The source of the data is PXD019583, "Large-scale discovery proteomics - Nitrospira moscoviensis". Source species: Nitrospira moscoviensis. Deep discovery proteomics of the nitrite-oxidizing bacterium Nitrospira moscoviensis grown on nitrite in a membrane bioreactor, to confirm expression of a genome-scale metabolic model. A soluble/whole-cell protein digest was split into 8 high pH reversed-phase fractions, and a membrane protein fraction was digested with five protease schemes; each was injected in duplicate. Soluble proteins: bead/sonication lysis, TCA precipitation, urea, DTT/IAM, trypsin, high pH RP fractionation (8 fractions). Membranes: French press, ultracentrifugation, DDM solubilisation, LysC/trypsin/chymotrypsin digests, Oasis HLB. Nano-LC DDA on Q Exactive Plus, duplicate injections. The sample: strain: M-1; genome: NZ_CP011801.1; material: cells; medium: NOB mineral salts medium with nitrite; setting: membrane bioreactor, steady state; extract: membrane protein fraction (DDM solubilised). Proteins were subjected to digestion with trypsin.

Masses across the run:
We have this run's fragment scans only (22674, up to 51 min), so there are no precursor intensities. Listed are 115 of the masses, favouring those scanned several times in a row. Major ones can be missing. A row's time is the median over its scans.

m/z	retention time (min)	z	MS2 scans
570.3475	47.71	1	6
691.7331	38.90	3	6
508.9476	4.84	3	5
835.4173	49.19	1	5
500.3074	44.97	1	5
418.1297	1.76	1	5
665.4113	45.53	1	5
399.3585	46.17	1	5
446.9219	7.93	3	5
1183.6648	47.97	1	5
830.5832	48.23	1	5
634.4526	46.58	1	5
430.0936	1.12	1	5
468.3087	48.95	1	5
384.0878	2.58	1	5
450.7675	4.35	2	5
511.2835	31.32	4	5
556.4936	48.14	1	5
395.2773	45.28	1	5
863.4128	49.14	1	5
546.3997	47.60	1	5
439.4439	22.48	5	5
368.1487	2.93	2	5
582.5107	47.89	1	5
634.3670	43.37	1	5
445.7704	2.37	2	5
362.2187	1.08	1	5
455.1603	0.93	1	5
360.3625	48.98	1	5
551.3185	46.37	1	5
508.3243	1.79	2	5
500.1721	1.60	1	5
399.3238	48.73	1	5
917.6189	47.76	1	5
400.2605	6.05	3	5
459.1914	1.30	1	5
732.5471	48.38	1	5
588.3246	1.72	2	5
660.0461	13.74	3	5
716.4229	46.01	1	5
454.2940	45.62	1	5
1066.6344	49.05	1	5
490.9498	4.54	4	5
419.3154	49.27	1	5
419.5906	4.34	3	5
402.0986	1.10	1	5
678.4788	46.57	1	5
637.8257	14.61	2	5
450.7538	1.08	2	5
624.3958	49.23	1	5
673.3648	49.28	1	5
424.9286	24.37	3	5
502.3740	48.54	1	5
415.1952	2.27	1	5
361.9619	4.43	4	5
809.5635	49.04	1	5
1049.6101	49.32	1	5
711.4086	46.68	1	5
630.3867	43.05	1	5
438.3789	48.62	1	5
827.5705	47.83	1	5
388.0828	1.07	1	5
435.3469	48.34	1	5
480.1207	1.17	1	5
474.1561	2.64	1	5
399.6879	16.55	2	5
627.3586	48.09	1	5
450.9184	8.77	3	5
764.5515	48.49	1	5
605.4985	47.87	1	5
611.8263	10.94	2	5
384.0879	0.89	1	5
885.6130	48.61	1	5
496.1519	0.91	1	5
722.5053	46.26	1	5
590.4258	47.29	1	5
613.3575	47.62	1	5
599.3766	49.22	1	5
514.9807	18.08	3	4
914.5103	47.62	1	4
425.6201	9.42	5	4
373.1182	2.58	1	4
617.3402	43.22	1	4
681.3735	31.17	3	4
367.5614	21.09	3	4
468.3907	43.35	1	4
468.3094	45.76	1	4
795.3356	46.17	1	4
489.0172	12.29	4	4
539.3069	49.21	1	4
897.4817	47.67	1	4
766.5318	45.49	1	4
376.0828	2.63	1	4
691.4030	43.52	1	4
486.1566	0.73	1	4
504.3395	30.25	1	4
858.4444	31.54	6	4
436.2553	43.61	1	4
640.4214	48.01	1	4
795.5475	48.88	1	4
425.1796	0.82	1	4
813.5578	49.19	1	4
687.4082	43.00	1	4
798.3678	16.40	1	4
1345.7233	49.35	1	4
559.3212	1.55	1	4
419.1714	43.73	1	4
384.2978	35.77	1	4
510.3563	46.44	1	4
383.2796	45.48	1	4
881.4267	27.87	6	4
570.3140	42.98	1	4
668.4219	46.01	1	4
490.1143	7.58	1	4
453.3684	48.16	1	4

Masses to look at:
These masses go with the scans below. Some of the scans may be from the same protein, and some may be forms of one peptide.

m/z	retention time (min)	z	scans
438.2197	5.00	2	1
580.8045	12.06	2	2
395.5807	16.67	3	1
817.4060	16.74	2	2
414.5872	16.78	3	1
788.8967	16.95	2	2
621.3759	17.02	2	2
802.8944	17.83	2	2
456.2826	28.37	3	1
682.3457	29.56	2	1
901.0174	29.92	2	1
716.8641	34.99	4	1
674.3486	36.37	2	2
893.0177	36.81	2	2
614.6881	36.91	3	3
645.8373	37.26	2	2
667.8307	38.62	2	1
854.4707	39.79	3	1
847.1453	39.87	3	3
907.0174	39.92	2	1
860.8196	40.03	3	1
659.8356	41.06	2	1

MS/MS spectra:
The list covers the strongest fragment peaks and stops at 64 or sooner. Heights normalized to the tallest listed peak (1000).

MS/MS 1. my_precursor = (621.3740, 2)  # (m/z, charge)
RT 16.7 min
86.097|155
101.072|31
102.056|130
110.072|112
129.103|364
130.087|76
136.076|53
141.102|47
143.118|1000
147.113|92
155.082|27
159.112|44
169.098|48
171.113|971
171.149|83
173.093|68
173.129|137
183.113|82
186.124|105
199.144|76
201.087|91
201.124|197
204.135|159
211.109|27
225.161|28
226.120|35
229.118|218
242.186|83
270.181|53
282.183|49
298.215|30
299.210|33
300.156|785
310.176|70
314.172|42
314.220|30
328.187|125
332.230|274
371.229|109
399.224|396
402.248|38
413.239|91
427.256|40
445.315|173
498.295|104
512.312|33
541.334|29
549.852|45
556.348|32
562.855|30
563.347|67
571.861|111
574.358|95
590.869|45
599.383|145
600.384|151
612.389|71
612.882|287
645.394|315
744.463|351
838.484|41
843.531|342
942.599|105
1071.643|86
Fragment matches: 147.113 y1, 332.230 y2, 445.315 y3, 574.358 y4, 645.394 y5, 744.463 y6, 843.531 y7, 942.599 y8, 1071.643 y9, 171.113 b2, 300.156 b3, 399.224 b4, 498.295 b5, 129.103 y1-H2O, 130.087 y1-NH3, 314.220 y2-H2O, 556.348 y4-H2O, 143.118 a2, 371.229 a4, 171.149 VV-CO internal, 173.093 AE-CO internal, 199.144 VV internal, 201.087 AE internal, 201.124 VE-CO internal, 211.109 VE-H2O internal, 229.118 VE internal, 270.181 VVA internal, 298.215 VVV internal, 299.210 LK[+57.0215] internal, 310.176 VEV-H2O internal, 314.172 AEL internal, 328.187 VEV internal, 413.239 VAEL internal, 427.256 VEVV internal, 86.097 immonium L/I, 102.056 immonium E
Peptide call: AVEVVVAELK[+57.0215]K - 0.40
From: Chaperonin GroEL (groEL, A0A0K2G9S5), if the peptide is right

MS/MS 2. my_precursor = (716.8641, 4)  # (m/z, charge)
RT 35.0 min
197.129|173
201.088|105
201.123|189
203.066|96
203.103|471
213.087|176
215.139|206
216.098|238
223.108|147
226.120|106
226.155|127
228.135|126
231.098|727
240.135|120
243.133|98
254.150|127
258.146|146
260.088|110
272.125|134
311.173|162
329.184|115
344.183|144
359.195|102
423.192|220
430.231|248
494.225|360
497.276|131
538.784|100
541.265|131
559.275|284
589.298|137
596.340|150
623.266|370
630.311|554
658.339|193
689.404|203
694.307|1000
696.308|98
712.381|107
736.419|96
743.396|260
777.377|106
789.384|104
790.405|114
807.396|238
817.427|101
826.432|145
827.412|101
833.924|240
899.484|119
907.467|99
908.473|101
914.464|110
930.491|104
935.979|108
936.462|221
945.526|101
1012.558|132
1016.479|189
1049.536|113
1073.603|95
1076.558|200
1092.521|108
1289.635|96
Fragment matches: 423.192 y3, 494.225 y4, 623.266 y5, 694.307 y6, 807.396 y7, 1092.521 y10, 231.098 b2, 344.183 b3, 559.275 b5, 658.339 b6, 258.146 y2-H2O, 359.195 y3-CH4SO, 430.231 y4-CH4SO, 630.311 y6-CH4SO, 743.396 y7-CH4SO, 789.384 y7-H2O, 1289.635 y12-NH3, 1016.479 y19-NH3²⁺, 213.087 b2-H2O, 541.265 b5-H2O, 203.103 a2, 197.129 TI-H2O internal, 201.088 AE internal, 201.123 IS internal, 215.139 TI internal, 216.098 SQ internal, 228.135 QV internal, 243.133 EI internal, 272.125 AEA internal, 311.173 ISQ-H2O internal, 329.184 ISQ internal
Peptide call: TEISQVGTISANNDKTIGDLIAEAM[+15.9949]EK - 0.90
From: Chaperonin GroEL (groEL, A0A0K2G9S5)

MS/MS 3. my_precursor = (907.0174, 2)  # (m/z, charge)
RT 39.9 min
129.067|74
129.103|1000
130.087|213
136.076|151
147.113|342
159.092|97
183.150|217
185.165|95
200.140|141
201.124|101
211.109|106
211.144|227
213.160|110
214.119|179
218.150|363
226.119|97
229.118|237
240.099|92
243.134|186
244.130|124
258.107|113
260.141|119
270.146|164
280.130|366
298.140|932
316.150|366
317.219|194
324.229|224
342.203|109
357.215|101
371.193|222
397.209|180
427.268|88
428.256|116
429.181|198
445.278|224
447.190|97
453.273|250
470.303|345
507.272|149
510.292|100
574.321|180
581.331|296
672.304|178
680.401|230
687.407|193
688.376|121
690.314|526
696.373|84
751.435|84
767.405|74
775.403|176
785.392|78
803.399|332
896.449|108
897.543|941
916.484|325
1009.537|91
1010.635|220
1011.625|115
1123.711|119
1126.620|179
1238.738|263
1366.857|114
Fragment matches: 147.113 y1, 218.150 y2, 317.219 y3, 445.278 y4, 574.321 y5, 687.407 y6, 897.543 y8, 1010.635 y9, 1123.711 y10, 1238.738 y11, 229.118 b2, 316.150 b3, 447.190 b4, 690.314 b6, 803.399 b7, 916.484 b8, 507.272 b9²⁺, 1126.620 b10, 129.103 y1-H2O, 130.087 y1-NH3, 200.140 y2-H2O, 427.268 y4-H2O, 428.256 y4-NH3, 211.109 b2-H2O, 298.140 b3-H2O, 429.181 b4-H2O, 672.304 b6-H2O, 785.392 b7-H2O, 201.124 a2, 775.403 a7, 183.150 LP-CO internal, 211.144 LP internal, 240.099 EQ-H2O internal, 243.134 LE internal, 244.130 KD internal, 258.107 EQ internal, 260.141 MK internal, 324.229 LLP internal, 342.203 DLL internal, 357.215 KDL internal, 371.193 LEQ internal, 453.273 PILE internal, 581.331 PILEQ internal, 680.401 PILEQV internal
Peptide call: [+27.9949]-ISSMKDLLPILEQVAK - 0.90
From: Chaperonin GroEL (groEL, A0A0K2G9S5)

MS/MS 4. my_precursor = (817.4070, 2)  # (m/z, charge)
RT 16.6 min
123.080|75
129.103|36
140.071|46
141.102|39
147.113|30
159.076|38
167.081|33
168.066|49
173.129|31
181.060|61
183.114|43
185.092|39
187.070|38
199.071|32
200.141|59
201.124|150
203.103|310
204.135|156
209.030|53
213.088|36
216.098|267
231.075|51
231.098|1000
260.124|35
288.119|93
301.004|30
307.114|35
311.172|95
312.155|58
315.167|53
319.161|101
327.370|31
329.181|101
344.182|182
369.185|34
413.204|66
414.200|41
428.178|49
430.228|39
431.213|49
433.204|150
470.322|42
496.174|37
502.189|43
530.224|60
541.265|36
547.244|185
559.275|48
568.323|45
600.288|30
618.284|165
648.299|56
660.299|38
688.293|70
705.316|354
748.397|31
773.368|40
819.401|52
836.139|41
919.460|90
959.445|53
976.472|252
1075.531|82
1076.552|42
Compared with scan 2, the neutral mass is about 1230.63 Da lighter. The peaks in common include scan 2's b2, b3 and b5.
Fragment matches: 147.113 y1, 319.161 y2, 433.204 y3, 547.244 y4, 618.284 y5, 705.316 y6, 976.472 y9, 1075.531 y10, 231.098 b2, 344.182 b3, 431.213 b4, 559.275 b5, 129.103 y1-H2O, 530.224 y4-NH3, 688.293 y6-NH3, 959.445 y9-NH3, 213.088 b2-H2O, 413.204 b4-H2O, 541.265 b5-H2O, 203.103 a2, 159.076 GT internal, 173.129 IS-CO internal, 183.114 IS-H2O internal, 201.124 IS internal, 216.098 SQ internal, 311.172 ISQ-H2O internal, 315.167 SQV internal, 329.181 ISQ internal
Peptide call: TEISQVGTISANND[+57.0215]K - 0.60 / TEISQVGTISANNDK[+57.0215] - 0.15
The site of the modification is ambiguous.
From: Chaperonin GroEL (groEL, A0A0K2G9S5), if the peptide is right

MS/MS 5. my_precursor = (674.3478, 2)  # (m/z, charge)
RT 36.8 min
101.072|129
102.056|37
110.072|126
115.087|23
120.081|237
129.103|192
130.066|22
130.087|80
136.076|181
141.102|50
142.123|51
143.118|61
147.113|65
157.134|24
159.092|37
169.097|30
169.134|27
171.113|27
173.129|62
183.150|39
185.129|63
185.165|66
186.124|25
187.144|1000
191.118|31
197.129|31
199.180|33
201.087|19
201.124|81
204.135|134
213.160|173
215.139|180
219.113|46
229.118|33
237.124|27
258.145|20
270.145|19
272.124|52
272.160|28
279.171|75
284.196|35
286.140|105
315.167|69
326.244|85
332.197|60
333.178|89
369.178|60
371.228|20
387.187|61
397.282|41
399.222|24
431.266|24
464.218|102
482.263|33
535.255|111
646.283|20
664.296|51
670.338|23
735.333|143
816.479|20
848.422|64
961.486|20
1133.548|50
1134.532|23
Fragment matches: 147.113 y1, 333.178 y2, 464.218 y3, 535.255 y4, 664.296 y5, 735.333 y6, 848.422 y7, 1133.548 y10, 215.139 b2, 272.160 b3, 387.187 b4, 129.103 y1-H2O, 130.087 y1-NH3, 315.167 y2-H2O, 646.283 y5-H2O, 197.129 b2-H2O, 369.178 b4-H2O, 482.263 b5-H2O, 187.144 a2, 143.118 IG-CO internal, 157.134 IA-CO internal, 171.113 IG internal, 185.129 IA internal, 201.087 AE internal, 201.124 DL-CO internal, 229.118 DL internal, 272.124 AEA internal, 286.140 IGD internal, 399.222 IGDL internal, 102.056 immonium E
Peptide call: TIGDLIAEAME[+57.0215]K - 0.70
From: Chaperonin GroEL (groEL, A0A0K2G9S5), if the peptide is right

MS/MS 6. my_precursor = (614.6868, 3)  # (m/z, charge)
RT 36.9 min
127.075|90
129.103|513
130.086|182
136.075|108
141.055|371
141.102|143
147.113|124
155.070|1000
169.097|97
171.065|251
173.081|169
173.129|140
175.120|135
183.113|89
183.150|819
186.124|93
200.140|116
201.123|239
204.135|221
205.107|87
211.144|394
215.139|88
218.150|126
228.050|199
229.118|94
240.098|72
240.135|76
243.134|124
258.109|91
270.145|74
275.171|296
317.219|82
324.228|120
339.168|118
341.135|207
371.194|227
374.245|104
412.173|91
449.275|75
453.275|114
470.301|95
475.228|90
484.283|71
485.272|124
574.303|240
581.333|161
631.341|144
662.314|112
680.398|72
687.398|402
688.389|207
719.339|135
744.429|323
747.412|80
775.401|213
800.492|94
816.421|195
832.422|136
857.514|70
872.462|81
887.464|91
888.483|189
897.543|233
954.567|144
Fragment matches: 147.113 y1, 218.150 y2, 317.219 y3, 631.341 y5, 744.429 y6, 857.514 y7, 954.567 y8, 201.123 b2, 662.314 b6, 775.401 b7, 888.483 b8, 129.103 y1-H2O, 130.086 y1-NH3, 200.140 y2-H2O, 183.113 b2-H2O, 270.145 b3-H2O, 173.129 a2, 747.412 a7
Peptide call: ISSMKDLLPILE[+57.0215]QVAK - 0.40
From: Chaperonin GroEL (groEL, A0A0K2G9S5), if the peptide is right

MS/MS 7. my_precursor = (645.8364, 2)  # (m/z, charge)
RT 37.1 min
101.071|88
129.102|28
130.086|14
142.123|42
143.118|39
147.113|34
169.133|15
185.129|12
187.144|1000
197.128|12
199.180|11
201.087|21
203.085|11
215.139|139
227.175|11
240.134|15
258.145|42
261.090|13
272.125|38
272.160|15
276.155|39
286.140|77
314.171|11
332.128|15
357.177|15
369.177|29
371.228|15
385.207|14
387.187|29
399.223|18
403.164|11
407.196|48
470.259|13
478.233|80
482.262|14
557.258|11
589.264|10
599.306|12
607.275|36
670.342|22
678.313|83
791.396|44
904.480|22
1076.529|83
Fragment matches: 147.113 y1, 276.155 y2, 407.196 y3, 478.233 y4, 607.275 y5, 678.313 y6, 791.396 y7, 904.480 y8, 1076.529 y10, 215.139 b2, 272.160 b3, 387.187 b4, 129.102 y1-H2O, 130.086 y1-NH3, 258.145 y2-H2O, 589.264 y5-H2O, 197.128 b2-H2O, 369.177 b4-H2O, 482.262 b5-H2O, 187.144 a2, 185.129 IA internal, 199.180 LI-CO internal, 201.087 AE internal, 203.085 AM internal, 227.175 LI internal, 261.090 ME internal, 272.125 AEA internal, 286.140 IGD internal, 314.171 IAE internal, 332.128 EAM internal, 385.207 IAEA internal, 399.223 IGDL internal, 403.164 AEAM internal
Peptide call: TIGDLIAEAMEK - 0.99
From: Chaperonin GroEL (groEL, A0A0K2G9S5)

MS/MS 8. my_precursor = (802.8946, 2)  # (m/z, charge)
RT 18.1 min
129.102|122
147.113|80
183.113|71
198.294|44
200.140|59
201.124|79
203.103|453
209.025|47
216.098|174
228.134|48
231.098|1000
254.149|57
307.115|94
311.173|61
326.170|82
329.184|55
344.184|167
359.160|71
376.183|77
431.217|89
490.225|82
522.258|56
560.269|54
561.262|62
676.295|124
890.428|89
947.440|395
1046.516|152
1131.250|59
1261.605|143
Fragment matches: 147.113 y1, 376.183 y3, 490.225 y4, 561.262 y5, 676.295 y6, 890.428 y8, 947.440 y9, 1046.516 y10, 1261.605 y12, 231.098 b2, 344.184 b3, 431.217 b4, 129.102 y1-H2O, 359.160 y3-NH3, 326.170 b3-H2O, 203.103 a2, 183.113 IS-H2O internal, 200.140 QV-CO internal, 201.124 IS internal, 216.098 SQ internal, 228.134 QV internal, 311.173 ISQ-H2O internal, 329.184 ISQ internal
Peptide call: TEISQVGTIS[+27.9949]ANNDK - 0.90
From: Chaperonin GroEL (groEL, A0A0K2G9S5)

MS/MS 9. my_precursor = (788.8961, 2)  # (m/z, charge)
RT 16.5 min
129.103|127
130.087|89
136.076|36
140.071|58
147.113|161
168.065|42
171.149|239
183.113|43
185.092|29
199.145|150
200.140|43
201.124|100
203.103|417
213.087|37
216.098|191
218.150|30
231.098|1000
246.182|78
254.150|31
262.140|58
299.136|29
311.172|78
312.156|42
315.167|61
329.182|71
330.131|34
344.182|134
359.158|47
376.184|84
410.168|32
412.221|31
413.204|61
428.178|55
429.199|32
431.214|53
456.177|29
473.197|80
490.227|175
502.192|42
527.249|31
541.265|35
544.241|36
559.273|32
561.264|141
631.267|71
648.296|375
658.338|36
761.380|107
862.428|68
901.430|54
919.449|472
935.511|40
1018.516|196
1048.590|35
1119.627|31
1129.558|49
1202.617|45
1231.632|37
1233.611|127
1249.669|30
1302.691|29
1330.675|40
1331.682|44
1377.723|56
Compared with scan 8, this peptide measures about 28.00 Da lighter. Shared peaks include that scan's b2, b3, b4, y1, y3, y4 and y5. Moved by the same mass: that scan's y6 to 648.296, y8 to 862.428, y9 to 919.449, y10 to 1018.516, y12 to 1233.611.
Fragment matches: 147.113 y1, 262.140 y2, 376.184 y3, 490.227 y4, 561.264 y5, 648.296 y6, 761.380 y7, 862.428 y8, 919.449 y9, 1018.516 y10, 1233.611 y12, 231.098 b2, 344.182 b3, 431.214 b4, 559.273 b5, 658.338 b6, 129.103 y1-H2O, 130.087 y1-NH3, 359.158 y3-NH3, 473.197 y4-NH3, 544.241 y5-NH3, 631.267 y6-NH3, 1129.558 y11-NH3, 213.087 b2-H2O, 413.204 b4-H2O, 541.265 b5-H2O, 203.103 a2, 183.113 IS-H2O internal, 201.124 IS internal, 216.098 SQ internal, 311.172 ISQ-H2O internal, 315.167 SQV internal, 329.182 ISQ internal
Peptide call: TEISQVGTISANNDK - 0.99
From: Chaperonin GroEL (groEL, A0A0K2G9S5)
Probably co-isolated: VVEEALARNGYQVK (2+), giving 199.145 b2, 246.182 y2, 935.511 y8, 1048.590 y9, 1119.627 y10, 1202.617 b11, 1330.675 b12, 1377.723 y12

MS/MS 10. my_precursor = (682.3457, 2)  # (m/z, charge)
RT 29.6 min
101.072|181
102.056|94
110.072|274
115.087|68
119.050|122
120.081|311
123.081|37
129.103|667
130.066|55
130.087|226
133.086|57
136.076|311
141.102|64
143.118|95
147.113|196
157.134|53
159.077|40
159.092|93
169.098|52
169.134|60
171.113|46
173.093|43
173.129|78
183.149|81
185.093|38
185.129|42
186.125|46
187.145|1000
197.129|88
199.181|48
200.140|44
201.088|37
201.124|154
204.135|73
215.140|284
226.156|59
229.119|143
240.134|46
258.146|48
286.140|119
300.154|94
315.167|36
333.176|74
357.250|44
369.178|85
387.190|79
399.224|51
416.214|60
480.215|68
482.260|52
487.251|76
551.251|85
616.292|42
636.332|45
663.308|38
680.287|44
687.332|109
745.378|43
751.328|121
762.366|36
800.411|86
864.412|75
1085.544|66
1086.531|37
Relative to scan 7, the neutral mass is about 73.02 Da heavier. Shared peaks include that scan's b2, b4 and y1. Shifted by that mass: scan 7's y3 to 480.215, y4 to 551.251, y5 to 680.287, y6 to 751.328, y7 to 864.412.
Fragment matches: 147.113 y1, 333.176 y2, 480.215 y3, 551.251 y4, 680.287 y5, 751.328 y6, 864.412 y7, 215.140 b2, 387.190 b4, 129.103 y1-H2O, 130.087 y1-NH3, 315.167 y2-H2O, 416.214 y3-CH4SO, 487.251 y4-CH4SO, 616.292 y5-CH4SO, 687.332 y6-CH4SO, 800.411 y7-CH4SO, 1085.544 y10-CH4SO, 197.129 b2-H2O, 369.178 b4-H2O, 482.260 b5-H2O, 187.145 a2, 286.140 IGD internal, 399.224 IGDL internal, 102.056 immonium E
Peptide call: TIGDLIAEAM[+15.9949]E[+57.0215]K - 0.75
From: Chaperonin GroEL (groEL, A0A0K2G9S5), if the peptide is right

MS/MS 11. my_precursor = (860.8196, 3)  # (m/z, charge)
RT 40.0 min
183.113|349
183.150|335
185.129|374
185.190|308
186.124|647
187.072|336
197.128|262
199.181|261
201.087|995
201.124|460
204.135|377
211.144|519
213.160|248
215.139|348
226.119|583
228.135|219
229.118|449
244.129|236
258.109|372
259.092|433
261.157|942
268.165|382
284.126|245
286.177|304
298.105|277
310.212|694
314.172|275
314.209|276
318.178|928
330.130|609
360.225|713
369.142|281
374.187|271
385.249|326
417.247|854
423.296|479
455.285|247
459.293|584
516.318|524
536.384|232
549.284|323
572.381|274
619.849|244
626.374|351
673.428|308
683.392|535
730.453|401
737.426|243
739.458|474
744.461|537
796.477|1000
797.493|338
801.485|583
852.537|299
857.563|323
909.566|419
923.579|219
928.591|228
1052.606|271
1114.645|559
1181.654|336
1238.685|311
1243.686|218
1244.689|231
Fragment matches: 261.157 y2, 360.225 y3, 459.293 y4, 572.381 y5, 673.428 y6, 744.461 y7, 928.591 y9, 1114.645 y11, 1243.686 y12, 374.187 b3, 683.392 b6, 796.477 b7, 909.566 b8, 455.285 b8²⁺, 1238.685 b11, 619.849 b11²⁺, 244.129 y2-NH3, 258.109 GEA internal, 268.165 LAT-H2O internal, 286.177 LAT internal, 310.212 PLV internal, 314.172 IAE internal, 314.209 TLV internal, 330.130 AEE internal, 385.249 ATLV internal, 423.296 PLVI internal, 536.384 PLVII internal, 1244.689 y12 isotope
Peptide call: MGK[+57.0215]PLVIIAEEVEGEALATLVVNK - 0.50 / [+57.0215]-MGKPLVIIAEEVEGEALATLVVNK - 0.10 / MGKPLVIIAEE[+57.0215]VEGEALATLVVNK - 0.10 / M[+57.0215]GKPLVIIAEEVEGEALATLVVNK - 0.05
The site of the modification is ambiguous.
From: Chaperonin GroEL (groEL, A0A0K2G9S5), if the peptide is right

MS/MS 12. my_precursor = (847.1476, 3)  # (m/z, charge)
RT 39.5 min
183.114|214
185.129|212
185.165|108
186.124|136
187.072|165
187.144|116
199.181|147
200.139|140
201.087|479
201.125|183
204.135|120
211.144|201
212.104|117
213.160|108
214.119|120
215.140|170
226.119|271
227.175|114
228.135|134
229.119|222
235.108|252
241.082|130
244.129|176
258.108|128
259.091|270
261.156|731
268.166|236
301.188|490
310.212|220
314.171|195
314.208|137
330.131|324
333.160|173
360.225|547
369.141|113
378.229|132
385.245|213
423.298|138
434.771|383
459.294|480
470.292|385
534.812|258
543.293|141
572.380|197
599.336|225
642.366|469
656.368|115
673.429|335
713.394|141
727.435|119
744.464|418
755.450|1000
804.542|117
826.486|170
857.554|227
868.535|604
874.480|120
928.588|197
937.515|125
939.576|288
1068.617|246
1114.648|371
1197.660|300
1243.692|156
Fragment matches: 261.156 y2, 360.225 y3, 459.294 y4, 572.380 y5, 673.429 y6, 744.464 y7, 857.554 y8, 928.588 y9, 1114.648 y11, 1243.692 y12, 333.160 b3, 543.293 b5, 642.366 b6, 755.450 b7, 378.229 b7²⁺, 868.535 b8, 434.771 b8²⁺, 939.576 b9, 470.292 b9²⁺, 1068.617 b10, 534.812 b10²⁺, 1197.660 b11, 599.336 b11²⁺, 713.394 b13²⁺, 244.129 y2-NH3, 727.435 y7-NH3, 804.542 b8-CH4SO, 185.129 IA internal, 185.165 LV-CO internal, 186.124 GK internal, 187.072 EG internal, 187.144 TL-CO internal, 199.181 II-CO internal, 201.087 AE internal, 201.125 EV-CO internal, 211.144 PL internal, 213.160 LV internal, 214.119 VN internal, 215.140 TL internal, 227.175 II internal, 229.119 EV internal, 241.082 EE-H2O internal, 258.108 GEA internal, 259.091 EE internal, 310.212 PLV internal, 314.171 IAE internal, 314.208 TLV internal, 330.131 AEE internal, 385.245 ATLV internal, 423.298 PLVI internal
Peptide call: M[+15.9949]GKPLVIIAEEVEGEALATLVVNK - 0.90
From: Chaperonin GroEL (groEL, A0A0K2G9S5)

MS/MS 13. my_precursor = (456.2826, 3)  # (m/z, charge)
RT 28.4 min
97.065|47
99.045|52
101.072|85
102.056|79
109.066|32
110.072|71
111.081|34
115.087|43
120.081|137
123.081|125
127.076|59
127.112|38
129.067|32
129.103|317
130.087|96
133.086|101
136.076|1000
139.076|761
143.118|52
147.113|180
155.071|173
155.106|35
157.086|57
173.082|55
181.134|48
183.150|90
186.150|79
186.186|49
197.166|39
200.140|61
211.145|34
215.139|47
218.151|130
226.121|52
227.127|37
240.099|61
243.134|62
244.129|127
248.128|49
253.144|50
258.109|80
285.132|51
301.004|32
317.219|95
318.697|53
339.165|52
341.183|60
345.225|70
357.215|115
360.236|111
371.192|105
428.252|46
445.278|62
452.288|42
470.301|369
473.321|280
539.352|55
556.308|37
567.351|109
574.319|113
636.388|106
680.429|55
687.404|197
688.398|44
Against scan 3, this peptide measures about 446.19 Da lighter. Shared peaks include that scan's y1, y2, y3, y4, y5 and y6. Shifted by that mass: scan 3's b8 to 470.301 (b4 here), b10 to 680.429 (b6 here).
Fragment matches: 147.113 y1, 218.151 y2, 317.219 y3, 445.278 y4, 574.319 y5, 687.404 y6, 244.129 b2, 357.215 b3, 470.301 b4, 567.351 b5, 680.429 b6, 129.103 y1-H2O, 130.087 y1-NH3, 200.140 y2-H2O, 428.252 y4-NH3, 556.308 y5-H2O, 226.121 b2-H2O, 452.288 b4-H2O, 539.352 a5, 371.192 LEQ internal, 101.072 immonium Q, 102.056 immonium E
Peptide call: KDLLPILEQVAK - 0.99
From: Chaperonin GroEL (groEL, A0A0K2G9S5)

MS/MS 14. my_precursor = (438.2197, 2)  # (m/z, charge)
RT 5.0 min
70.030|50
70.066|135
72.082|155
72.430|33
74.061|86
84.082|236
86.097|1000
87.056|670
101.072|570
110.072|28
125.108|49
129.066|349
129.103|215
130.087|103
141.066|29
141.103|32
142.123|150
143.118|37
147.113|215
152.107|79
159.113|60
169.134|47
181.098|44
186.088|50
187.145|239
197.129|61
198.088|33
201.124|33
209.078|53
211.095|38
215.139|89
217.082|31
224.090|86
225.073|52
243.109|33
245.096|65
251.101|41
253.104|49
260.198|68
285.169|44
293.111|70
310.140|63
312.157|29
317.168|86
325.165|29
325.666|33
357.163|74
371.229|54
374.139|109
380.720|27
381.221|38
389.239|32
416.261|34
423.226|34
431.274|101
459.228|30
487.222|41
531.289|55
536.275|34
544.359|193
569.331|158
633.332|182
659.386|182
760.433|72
Fragment matches: 147.113 y1, 260.198 y2, 389.239 y3, 536.275 y4, 633.332 y5, 317.168 y5²⁺, 129.066 b2, 243.109 b3, 129.103 y1-H2O, 130.087 y1-NH3, 371.229 y3-H2O, 569.331 y5-CH4SO, 285.169 y5-CH4SO²⁺, 101.072 a2, 374.139 PM[+15.9949]E internal, 487.222 PM[+15.9949]EI internal, 70.066 immonium P, 84.082 immonium K-NH3, 86.097 immonium L/I, 87.056 immonium N
Peptide call: GANPM[+15.9949]EIK - 0.99
From: Chaperonin GroEL (groEL, A0A0K2G9S5)

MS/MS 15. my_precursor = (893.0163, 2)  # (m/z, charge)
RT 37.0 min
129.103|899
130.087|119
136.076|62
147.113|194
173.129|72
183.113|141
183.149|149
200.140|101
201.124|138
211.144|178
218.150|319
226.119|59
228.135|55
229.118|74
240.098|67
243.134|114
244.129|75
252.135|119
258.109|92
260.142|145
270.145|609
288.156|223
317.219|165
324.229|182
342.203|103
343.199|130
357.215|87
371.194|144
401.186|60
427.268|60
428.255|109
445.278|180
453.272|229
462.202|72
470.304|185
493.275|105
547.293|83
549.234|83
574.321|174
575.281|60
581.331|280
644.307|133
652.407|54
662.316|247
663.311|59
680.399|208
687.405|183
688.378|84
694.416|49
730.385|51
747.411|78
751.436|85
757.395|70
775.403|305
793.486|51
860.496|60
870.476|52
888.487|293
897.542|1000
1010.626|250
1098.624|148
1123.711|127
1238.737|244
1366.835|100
Against scan 3, the neutral mass is about 28.00 Da lighter. Shared peaks include that scan's y3, y4, y5, y6, y8, y9, y10 and y11. Shifted by that mass, divided by the ion's charge: scan 3's b3 to 288.156, b6 to 662.316, b7 to 775.403, b8 to 888.487, b9²⁺ to 493.275.
Fragment matches: 147.113 y1, 218.150 y2, 317.219 y3, 445.278 y4, 574.321 y5, 687.405 y6, 897.542 y8, 1010.626 y9, 1123.711 y10, 1238.737 y11, 1366.835 y12, 201.124 b2, 288.156 b3, 547.293 b5, 662.316 b6, 775.403 b7, 888.487 b8, 493.275 b9²⁺, 1098.624 b10, 129.103 y1-H2O, 130.087 y1-NH3, 200.140 y2-H2O, 427.268 y4-H2O, 428.255 y4-NH3, 183.113 b2-H2O, 270.145 b3-H2O, 401.186 b4-H2O, 644.307 b6-H2O, 757.395 b7-H2O, 870.476 b8-H2O, 173.129 a2, 747.411 a7, 860.496 a8, 183.149 LP-CO internal, 211.144 LP internal, 228.135 QV internal, 229.118 DL internal, 240.098 EQ-H2O internal, 243.134 LE internal, 244.129 KD internal, 258.109 EQ internal, 260.142 MK internal, 324.229 LLP internal, 342.203 DLL internal, 357.215 KDL internal, 371.194 LEQ internal, 453.272 PILE internal, 462.202 SMKD internal, 581.331 PILEQ internal, 680.399 PILEQV internal
Peptide call: ISSMKDLLPILEQVAK - 0.99
From: Chaperonin GroEL (groEL, A0A0K2G9S5)

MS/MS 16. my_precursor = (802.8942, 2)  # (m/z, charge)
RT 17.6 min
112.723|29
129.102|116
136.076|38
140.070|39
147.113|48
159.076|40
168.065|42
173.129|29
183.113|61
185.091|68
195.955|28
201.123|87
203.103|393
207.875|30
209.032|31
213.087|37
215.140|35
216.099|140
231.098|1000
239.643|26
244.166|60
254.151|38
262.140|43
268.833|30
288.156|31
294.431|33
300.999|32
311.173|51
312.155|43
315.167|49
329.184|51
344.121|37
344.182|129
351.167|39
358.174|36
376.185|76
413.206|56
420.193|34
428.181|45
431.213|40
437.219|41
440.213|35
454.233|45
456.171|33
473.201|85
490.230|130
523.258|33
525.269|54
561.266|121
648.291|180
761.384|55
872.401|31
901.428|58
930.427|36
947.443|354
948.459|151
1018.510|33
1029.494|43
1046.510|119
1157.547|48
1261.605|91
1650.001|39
The same precursor as scan 8. A modification may sit on another residue here, which would move the fragments between the two sites. Shared peaks include scan 8's b4, y1, y3, y4, y5, y9, y10 and y12.
Fragment matches: 147.113 y1, 262.140 y2, 376.185 y3, 490.230 y4, 561.266 y5, 648.291 y6, 761.384 y7, 947.443 y9, 1046.510 y10, 1261.605 y12, 231.098 b2, 344.182 b3, 431.213 b4, 129.102 y1-H2O, 358.174 y3-H2O, 473.201 y4-NH3, 872.401 y8-H2O, 930.427 y9-NH3, 1029.494 y10-NH3, 1157.547 y11-NH3, 213.087 b2-H2O, 413.206 b4-H2O, 203.103 a2, 159.076 SA internal, 173.129 IS-CO internal, 183.113 IS-H2O internal, 201.123 IS internal, 216.099 SQ internal, 311.173 ISQ-H2O internal, 315.167 SQV internal, 329.184 ISQ internal, 344.121 NND internal
Peptide call: TEISQVGT[+27.9949]ISANNDK - 0.90
From: Chaperonin GroEL (groEL, A0A0K2G9S5)

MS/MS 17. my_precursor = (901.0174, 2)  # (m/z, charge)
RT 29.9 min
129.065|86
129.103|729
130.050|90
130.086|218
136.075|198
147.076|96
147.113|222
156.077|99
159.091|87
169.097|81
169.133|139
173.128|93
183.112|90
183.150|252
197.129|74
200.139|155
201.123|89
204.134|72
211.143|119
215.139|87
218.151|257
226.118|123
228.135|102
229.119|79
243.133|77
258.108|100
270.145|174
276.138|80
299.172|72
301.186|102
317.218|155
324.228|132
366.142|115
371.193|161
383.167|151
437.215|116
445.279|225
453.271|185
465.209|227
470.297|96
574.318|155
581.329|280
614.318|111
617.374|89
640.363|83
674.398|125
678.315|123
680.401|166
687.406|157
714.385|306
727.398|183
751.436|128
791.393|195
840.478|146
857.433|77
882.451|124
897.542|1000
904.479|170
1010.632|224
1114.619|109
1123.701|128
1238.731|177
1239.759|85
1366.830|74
Against scan 15, this peptide measures about 16.00 Da heavier. Shared peaks include scan 15's y4, y5, y6, y8, y9, y10, y11 and y12. Moved by the same mass: that scan's b6 to 678.315, b7 to 791.393, b8 to 904.479, b10 to 1114.619.
Fragment matches: 147.113 y1, 218.151 y2, 317.218 y3, 445.279 y4, 574.318 y5, 687.406 y6, 897.542 y8, 1010.632 y9, 1123.701 y10, 1238.731 y11, 1366.830 y12, 201.123 b2, 678.315 b6, 791.393 b7, 904.479 b8, 1114.619 b10, 129.103 y1-H2O, 130.086 y1-NH3, 200.139 y2-H2O, 183.112 b2-H2O, 270.145 b3-H2O, 371.193 b4-CH4SO, 614.318 b6-CH4SO, 727.398 b7-CH4SO, 840.478 b8-CH4SO, 173.128 a2, 299.172 QVA internal, 324.228 LLP internal, 453.271 PILE internal, 470.297 KDLL internal, 581.329 PILEQ internal, 680.401 PILEQV internal
Peptide call: ISSM[+15.9949]KDLLPILEQVAK - 0.99
From: Chaperonin GroEL (groEL, A0A0K2G9S5)

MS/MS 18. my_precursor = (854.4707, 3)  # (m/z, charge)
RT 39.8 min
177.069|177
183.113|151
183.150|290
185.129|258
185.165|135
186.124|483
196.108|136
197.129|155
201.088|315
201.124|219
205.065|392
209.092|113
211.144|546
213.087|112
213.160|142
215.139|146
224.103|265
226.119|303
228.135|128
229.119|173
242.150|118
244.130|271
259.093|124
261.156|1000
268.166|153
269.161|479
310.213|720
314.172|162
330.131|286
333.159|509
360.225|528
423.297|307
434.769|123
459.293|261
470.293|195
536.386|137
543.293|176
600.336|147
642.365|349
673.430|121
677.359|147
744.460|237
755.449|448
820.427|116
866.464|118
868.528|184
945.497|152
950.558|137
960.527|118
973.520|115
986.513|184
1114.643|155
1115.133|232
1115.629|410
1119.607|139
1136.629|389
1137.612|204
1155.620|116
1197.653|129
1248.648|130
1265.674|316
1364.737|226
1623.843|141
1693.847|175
Against scan 12, this peptide measures about 21.97 Da heavier. Recurring here: that scan's b8²⁺, b9²⁺, b11, y2, y3, y4, y6 and y7. Shifted by that mass: scan 12's y11 to 1136.629, y12 to 1265.674.
Fragment matches: 261.156 y2, 360.225 y3, 459.293 y4, 673.430 y6, 744.460 y7, 1136.629 y11, 1265.674 y12, 1364.737 y13, 1693.847 y16, 960.527 y18²⁺, 1115.133 y21²⁺, 205.065 b2, 333.159 b3, 543.293 b5, 642.365 b6, 755.449 b7, 868.528 b8, 434.769 b8²⁺, 470.293 b9²⁺, 1197.653 b11, 244.130 y2-NH3, 1119.607 y11-NH3, 1248.648 y12-NH3, 269.161 b3-CH4SO, 986.513 b19-H2O²⁺, 177.069 a2, 183.150 PL-CO internal, 185.129 IA internal, 185.165 LV-CO internal, 186.124 GK internal, 197.129 TL-H2O internal, 201.088 AE internal, 201.124 EV-CO internal, 211.144 PL internal, 213.160 LV internal, 215.139 TL internal, 229.119 EV internal, 259.093 EE internal, 310.213 PLV internal, 314.172 IAE internal, 330.131 AEE internal, 423.297 PLVI internal, 1115.629 y21²⁺ isotope
Peptide call: M[+15.9949]GKPLVIIAEEVEGEALATLVVNK + a sodium ion in place of a proton (+21.982 Da) (site open) - 0.90
From: Chaperonin GroEL (groEL, A0A0K2G9S5)

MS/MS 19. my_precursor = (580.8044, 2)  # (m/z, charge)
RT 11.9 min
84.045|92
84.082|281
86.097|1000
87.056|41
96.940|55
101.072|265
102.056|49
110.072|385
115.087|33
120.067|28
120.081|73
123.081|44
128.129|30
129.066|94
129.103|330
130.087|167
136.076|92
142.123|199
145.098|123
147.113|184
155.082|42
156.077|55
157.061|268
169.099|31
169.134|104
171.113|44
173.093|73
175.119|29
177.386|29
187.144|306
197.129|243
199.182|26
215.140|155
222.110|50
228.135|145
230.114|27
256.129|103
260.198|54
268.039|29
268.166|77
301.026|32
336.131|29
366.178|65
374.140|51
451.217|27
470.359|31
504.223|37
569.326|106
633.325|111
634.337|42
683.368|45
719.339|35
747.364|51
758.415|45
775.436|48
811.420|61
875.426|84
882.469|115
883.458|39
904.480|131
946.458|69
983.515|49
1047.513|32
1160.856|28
Against scan 14, the neutral mass is about 285.17 Da heavier. The peaks in common include that scan's y1, y2 and y5.
Fragment matches: 147.113 y1, 260.198 y2, 633.325 y5, 747.364 y6, 875.426 y8, 946.458 y9, 1047.513 y10, 215.140 b2, 129.103 y1-H2O, 130.087 y1-NH3, 569.326 y5-CH4SO, 683.368 y6-CH4SO, 882.469 y9-CH4SO, 983.515 y10-CH4SO, 197.129 b2-H2O, 268.166 b3-H2O, 187.144 a2, 230.114 TAG internal, 374.140 PM[+15.9949]E internal, 84.045 immonium E-H2O, 84.082 immonium K-NH3, 86.097 immonium L/I, 87.056 immonium N, 102.056 immonium E
Peptide call: ITAGANPM[+15.9949]EIK - 0.99
From: Chaperonin GroEL (groEL, A0A0K2G9S5)

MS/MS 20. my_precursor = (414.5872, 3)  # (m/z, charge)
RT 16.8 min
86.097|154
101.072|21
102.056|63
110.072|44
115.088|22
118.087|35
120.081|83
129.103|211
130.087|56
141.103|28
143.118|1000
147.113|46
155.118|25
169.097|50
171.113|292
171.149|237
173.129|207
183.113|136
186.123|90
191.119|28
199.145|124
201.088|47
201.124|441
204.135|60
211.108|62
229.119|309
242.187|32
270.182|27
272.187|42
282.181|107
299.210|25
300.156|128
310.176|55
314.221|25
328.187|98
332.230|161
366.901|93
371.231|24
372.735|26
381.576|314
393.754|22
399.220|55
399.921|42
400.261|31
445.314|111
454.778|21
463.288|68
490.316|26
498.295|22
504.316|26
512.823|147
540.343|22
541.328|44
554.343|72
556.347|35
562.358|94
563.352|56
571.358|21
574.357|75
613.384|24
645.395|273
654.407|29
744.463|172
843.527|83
Fragment matches: 147.113 y1, 332.230 y2, 445.314 y3, 574.357 y4, 645.395 y5, 744.463 y6, 372.735 y6²⁺, 843.527 y7, 171.113 b2, 300.156 b3, 399.220 b4, 498.295 b5, 129.103 y1-H2O, 130.087 y1-NH3, 314.221 y2-H2O, 556.347 y4-H2O, 463.288 y8-NH3²⁺, 143.118 a2, 371.231 a4, 171.149 VV-CO internal, 199.145 VV internal, 201.088 AE internal, 201.124 VE-CO internal, 211.108 VE-H2O internal, 229.119 VE internal, 270.182 VVA internal, 299.210 LK[+57.0215] internal, 310.176 VEV-H2O internal, 328.187 VEV internal, 86.097 immonium L/I, 102.056 immonium E
Peptide call: AVEVVVAELK[+57.0215]K - 0.75
From: Chaperonin GroEL (groEL, A0A0K2G9S5), if the peptide is right

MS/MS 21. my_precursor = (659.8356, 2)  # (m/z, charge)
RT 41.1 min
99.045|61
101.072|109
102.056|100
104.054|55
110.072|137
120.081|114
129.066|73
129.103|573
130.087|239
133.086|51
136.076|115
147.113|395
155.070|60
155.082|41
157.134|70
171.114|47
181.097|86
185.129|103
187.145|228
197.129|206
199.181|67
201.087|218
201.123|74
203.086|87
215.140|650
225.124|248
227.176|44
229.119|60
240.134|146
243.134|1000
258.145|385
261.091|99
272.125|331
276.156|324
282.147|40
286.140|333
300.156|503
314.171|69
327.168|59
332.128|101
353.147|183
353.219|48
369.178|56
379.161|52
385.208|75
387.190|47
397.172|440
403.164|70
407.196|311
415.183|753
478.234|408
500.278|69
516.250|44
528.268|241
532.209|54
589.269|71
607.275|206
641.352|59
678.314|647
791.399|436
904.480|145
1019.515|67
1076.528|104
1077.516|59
Relative to scan 7, this peptide measures about 28.00 Da heavier. Shared peaks include scan 7's y2, y3, y4, y5, y6, y7, y8 and y10. Shifted by that mass: that scan's b2 to 243.134, b3 to 300.156, b4 to 415.183.
Fragment matches: 147.113 y1, 276.156 y2, 407.196 y3, 478.234 y4, 607.275 y5, 678.314 y6, 791.399 y7, 904.480 y8, 1019.515 y9, 1076.528 y10, 243.134 b2, 300.156 b3, 415.183 b4, 528.268 b5, 641.352 b6, 129.103 y1-H2O, 130.087 y1-NH3, 258.145 y2-H2O, 589.269 y5-H2O, 225.124 b2-H2O, 282.147 b3-H2O, 397.172 b4-H2O, 102.056 a1, 215.140 a2, 387.190 a4, 157.134 IA-CO internal, 171.114 IG internal, 185.129 IA internal, 199.181 LI-CO internal, 201.087 AE internal, 201.123 DL-CO internal, 203.086 AM internal, 227.176 LI internal, 229.119 DL internal, 261.091 ME internal, 272.125 AEA internal, 286.140 IGD internal, 314.171 IAE internal, 332.128 EAM internal, 385.208 IAEA internal, 403.164 AEAM internal, 104.054 immonium M
Peptide call: [+27.9949]-TIGDLIAEAMEK - 0.90
From: Chaperonin GroEL (groEL, A0A0K2G9S5)

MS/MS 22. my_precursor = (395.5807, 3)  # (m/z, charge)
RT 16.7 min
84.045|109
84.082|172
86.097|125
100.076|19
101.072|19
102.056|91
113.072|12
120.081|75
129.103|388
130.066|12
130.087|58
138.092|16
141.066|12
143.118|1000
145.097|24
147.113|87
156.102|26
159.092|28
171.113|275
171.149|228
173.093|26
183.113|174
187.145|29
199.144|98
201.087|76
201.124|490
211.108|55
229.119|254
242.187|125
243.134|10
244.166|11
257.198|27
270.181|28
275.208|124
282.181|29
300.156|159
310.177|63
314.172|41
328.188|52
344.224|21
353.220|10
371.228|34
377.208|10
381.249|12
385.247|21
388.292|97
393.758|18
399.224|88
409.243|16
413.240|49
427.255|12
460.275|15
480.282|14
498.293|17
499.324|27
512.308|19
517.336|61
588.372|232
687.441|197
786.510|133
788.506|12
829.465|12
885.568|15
Fragment matches: 147.113 y1, 275.208 y2, 388.292 y3, 517.336 y4, 588.372 y5, 687.441 y6, 344.224 y6²⁺, 786.510 y7, 393.758 y7²⁺, 171.113 b2, 300.156 b3, 399.224 b4, 498.293 b5, 129.103 y1-H2O, 130.087 y1-NH3, 257.198 y2-H2O, 499.324 y4-H2O, 385.247 y7-NH3²⁺, 480.282 b5-H2O, 143.118 a2, 371.228 a4, 171.149 VV-CO internal, 173.093 AE-CO internal, 199.144 VV internal, 201.087 AE internal, 201.124 VE-CO internal, 211.108 VE-H2O internal, 229.119 VE internal, 242.187 LK internal, 243.134 EL internal, 270.181 VVA internal, 310.177 VEV-H2O internal, 314.172 AEL internal, 328.188 VEV internal, 413.240 VAEL internal, 427.255 VEVV internal, 84.045 immonium E-H2O, 84.082 immonium K-NH3, 86.097 immonium L/I, 102.056 immonium E
Peptide call: AVEVVVAELKK - 0.99
From: Chaperonin GroEL (groEL, A0A0K2G9S5)

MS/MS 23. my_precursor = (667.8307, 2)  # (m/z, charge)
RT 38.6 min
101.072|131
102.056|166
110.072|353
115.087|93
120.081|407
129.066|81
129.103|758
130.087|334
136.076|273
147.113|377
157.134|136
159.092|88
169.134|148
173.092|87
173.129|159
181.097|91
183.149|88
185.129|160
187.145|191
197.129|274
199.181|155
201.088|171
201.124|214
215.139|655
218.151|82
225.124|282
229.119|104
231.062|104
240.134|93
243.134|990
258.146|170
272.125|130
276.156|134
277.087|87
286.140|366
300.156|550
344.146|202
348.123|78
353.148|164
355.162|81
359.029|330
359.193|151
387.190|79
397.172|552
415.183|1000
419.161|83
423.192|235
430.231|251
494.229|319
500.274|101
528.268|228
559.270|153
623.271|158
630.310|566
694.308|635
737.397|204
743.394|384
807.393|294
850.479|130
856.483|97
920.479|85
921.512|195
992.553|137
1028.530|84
Compared with scan 21, this peptide measures about 15.99 Da heavier. The peaks in common include that scan's b2, b3, b4, b5, y1 and y2. Shifted by that mass: scan 21's y3 to 423.192, y4 to 494.229, y5 to 623.271, y6 to 694.308, y7 to 807.393.
Fragment matches: 147.113 y1, 276.156 y2, 423.192 y3, 494.229 y4, 623.271 y5, 694.308 y6, 807.393 y7, 920.479 y8, 243.134 b2, 300.156 b3, 415.183 b4, 528.268 b5, 129.103 y1-H2O, 130.087 y1-NH3, 258.146 y2-H2O, 359.193 y3-CH4SO, 430.231 y4-CH4SO, 559.270 y5-CH4SO, 630.310 y6-CH4SO, 743.394 y7-CH4SO, 856.483 y8-CH4SO, 1028.530 y10-CH4SO, 225.124 b2-H2O, 397.172 b4-H2O, 102.056 a1, 215.139 a2, 387.190 a4, 500.274 a5, 157.134 IA-CO internal, 173.092 AE-CO internal, 185.129 IA internal, 201.088 AE internal, 201.124 DL-CO internal, 229.119 DL internal, 272.125 AEA internal, 277.087 M[+15.9949]E internal, 286.140 IGD internal, 348.123 EAM[+15.9949] internal, 419.161 AEAM[+15.9949] internal
Peptide call: [+27.9949]-TIGDLIAEAM[+15.9949]EK - 0.90
From: Chaperonin GroEL (groEL, A0A0K2G9S5)

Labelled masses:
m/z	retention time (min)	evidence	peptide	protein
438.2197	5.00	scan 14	GANPM[+15.9949]EIK	groEL
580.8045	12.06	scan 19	ITAGANPM[+15.9949]EIK	groEL
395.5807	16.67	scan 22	AVEVVVAELKK	groEL
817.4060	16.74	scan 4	TEISQVGTISANND[+57.0215]K (uncertain)	groEL, if the peptide is right
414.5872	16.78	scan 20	AVEVVVAELK[+57.0215]K (uncertain)	groEL, if the peptide is right
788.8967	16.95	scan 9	TEISQVGTISANNDK	groEL
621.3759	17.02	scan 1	AVEVVVAELK[+57.0215]K (only a guess)	groEL, if the peptide is right
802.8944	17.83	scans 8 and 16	TEISQVGT[+27.9949]ISANNDK	groEL
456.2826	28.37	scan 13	KDLLPILEQVAK	groEL
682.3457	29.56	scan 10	TIGDLIAEAM[+15.9949]E[+57.0215]K (uncertain)	groEL, if the peptide is right
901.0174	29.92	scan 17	ISSM[+15.9949]KDLLPILEQVAK	groEL
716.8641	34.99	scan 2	TEISQVGTISANNDKTIGDLIAEAM[+15.9949]EK	groEL
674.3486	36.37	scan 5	TIGDLIAEAME[+57.0215]K (uncertain)	groEL, if the peptide is right
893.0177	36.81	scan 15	ISSMKDLLPILEQVAK	groEL
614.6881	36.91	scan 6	ISSMKDLLPILE[+57.0215]QVAK (only a guess)	groEL, if the peptide is right
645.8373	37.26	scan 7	TIGDLIAEAMEK	groEL
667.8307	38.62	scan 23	[+27.9949]-TIGDLIAEAM[+15.9949]EK	groEL
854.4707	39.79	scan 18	M[+15.9949]GKPLVIIAEEVEGEALATLVVNK, carrying a sodium ion in place of a proton (+21.982 Da) at an undetermined site	groEL
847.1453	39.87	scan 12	M[+15.9949]GKPLVIIAEEVEGEALATLVVNK	groEL
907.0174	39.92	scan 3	[+27.9949]-ISSMKDLLPILEQVAK	groEL
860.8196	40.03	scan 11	MGK[+57.0215]PLVIIAEEVEGEALATLVVNK (only a guess)	groEL, if the peptide is right
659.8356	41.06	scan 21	[+27.9949]-TIGDLIAEAMEK	groEL

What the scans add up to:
- Scans 2, 3, 7, 8, 9, 12, 13, 14, 15, 16, 17, 18, 19, 21, 22 and 23: 9 peptides of Chaperonin GroEL (groEL, A0A0K2G9S5). These scans cover residues 106-116, 122-132, 141-167 and 226-265 of its 545 residues. Scans 1, 4, 5, 6, 10, 11 and 20 may belong here too.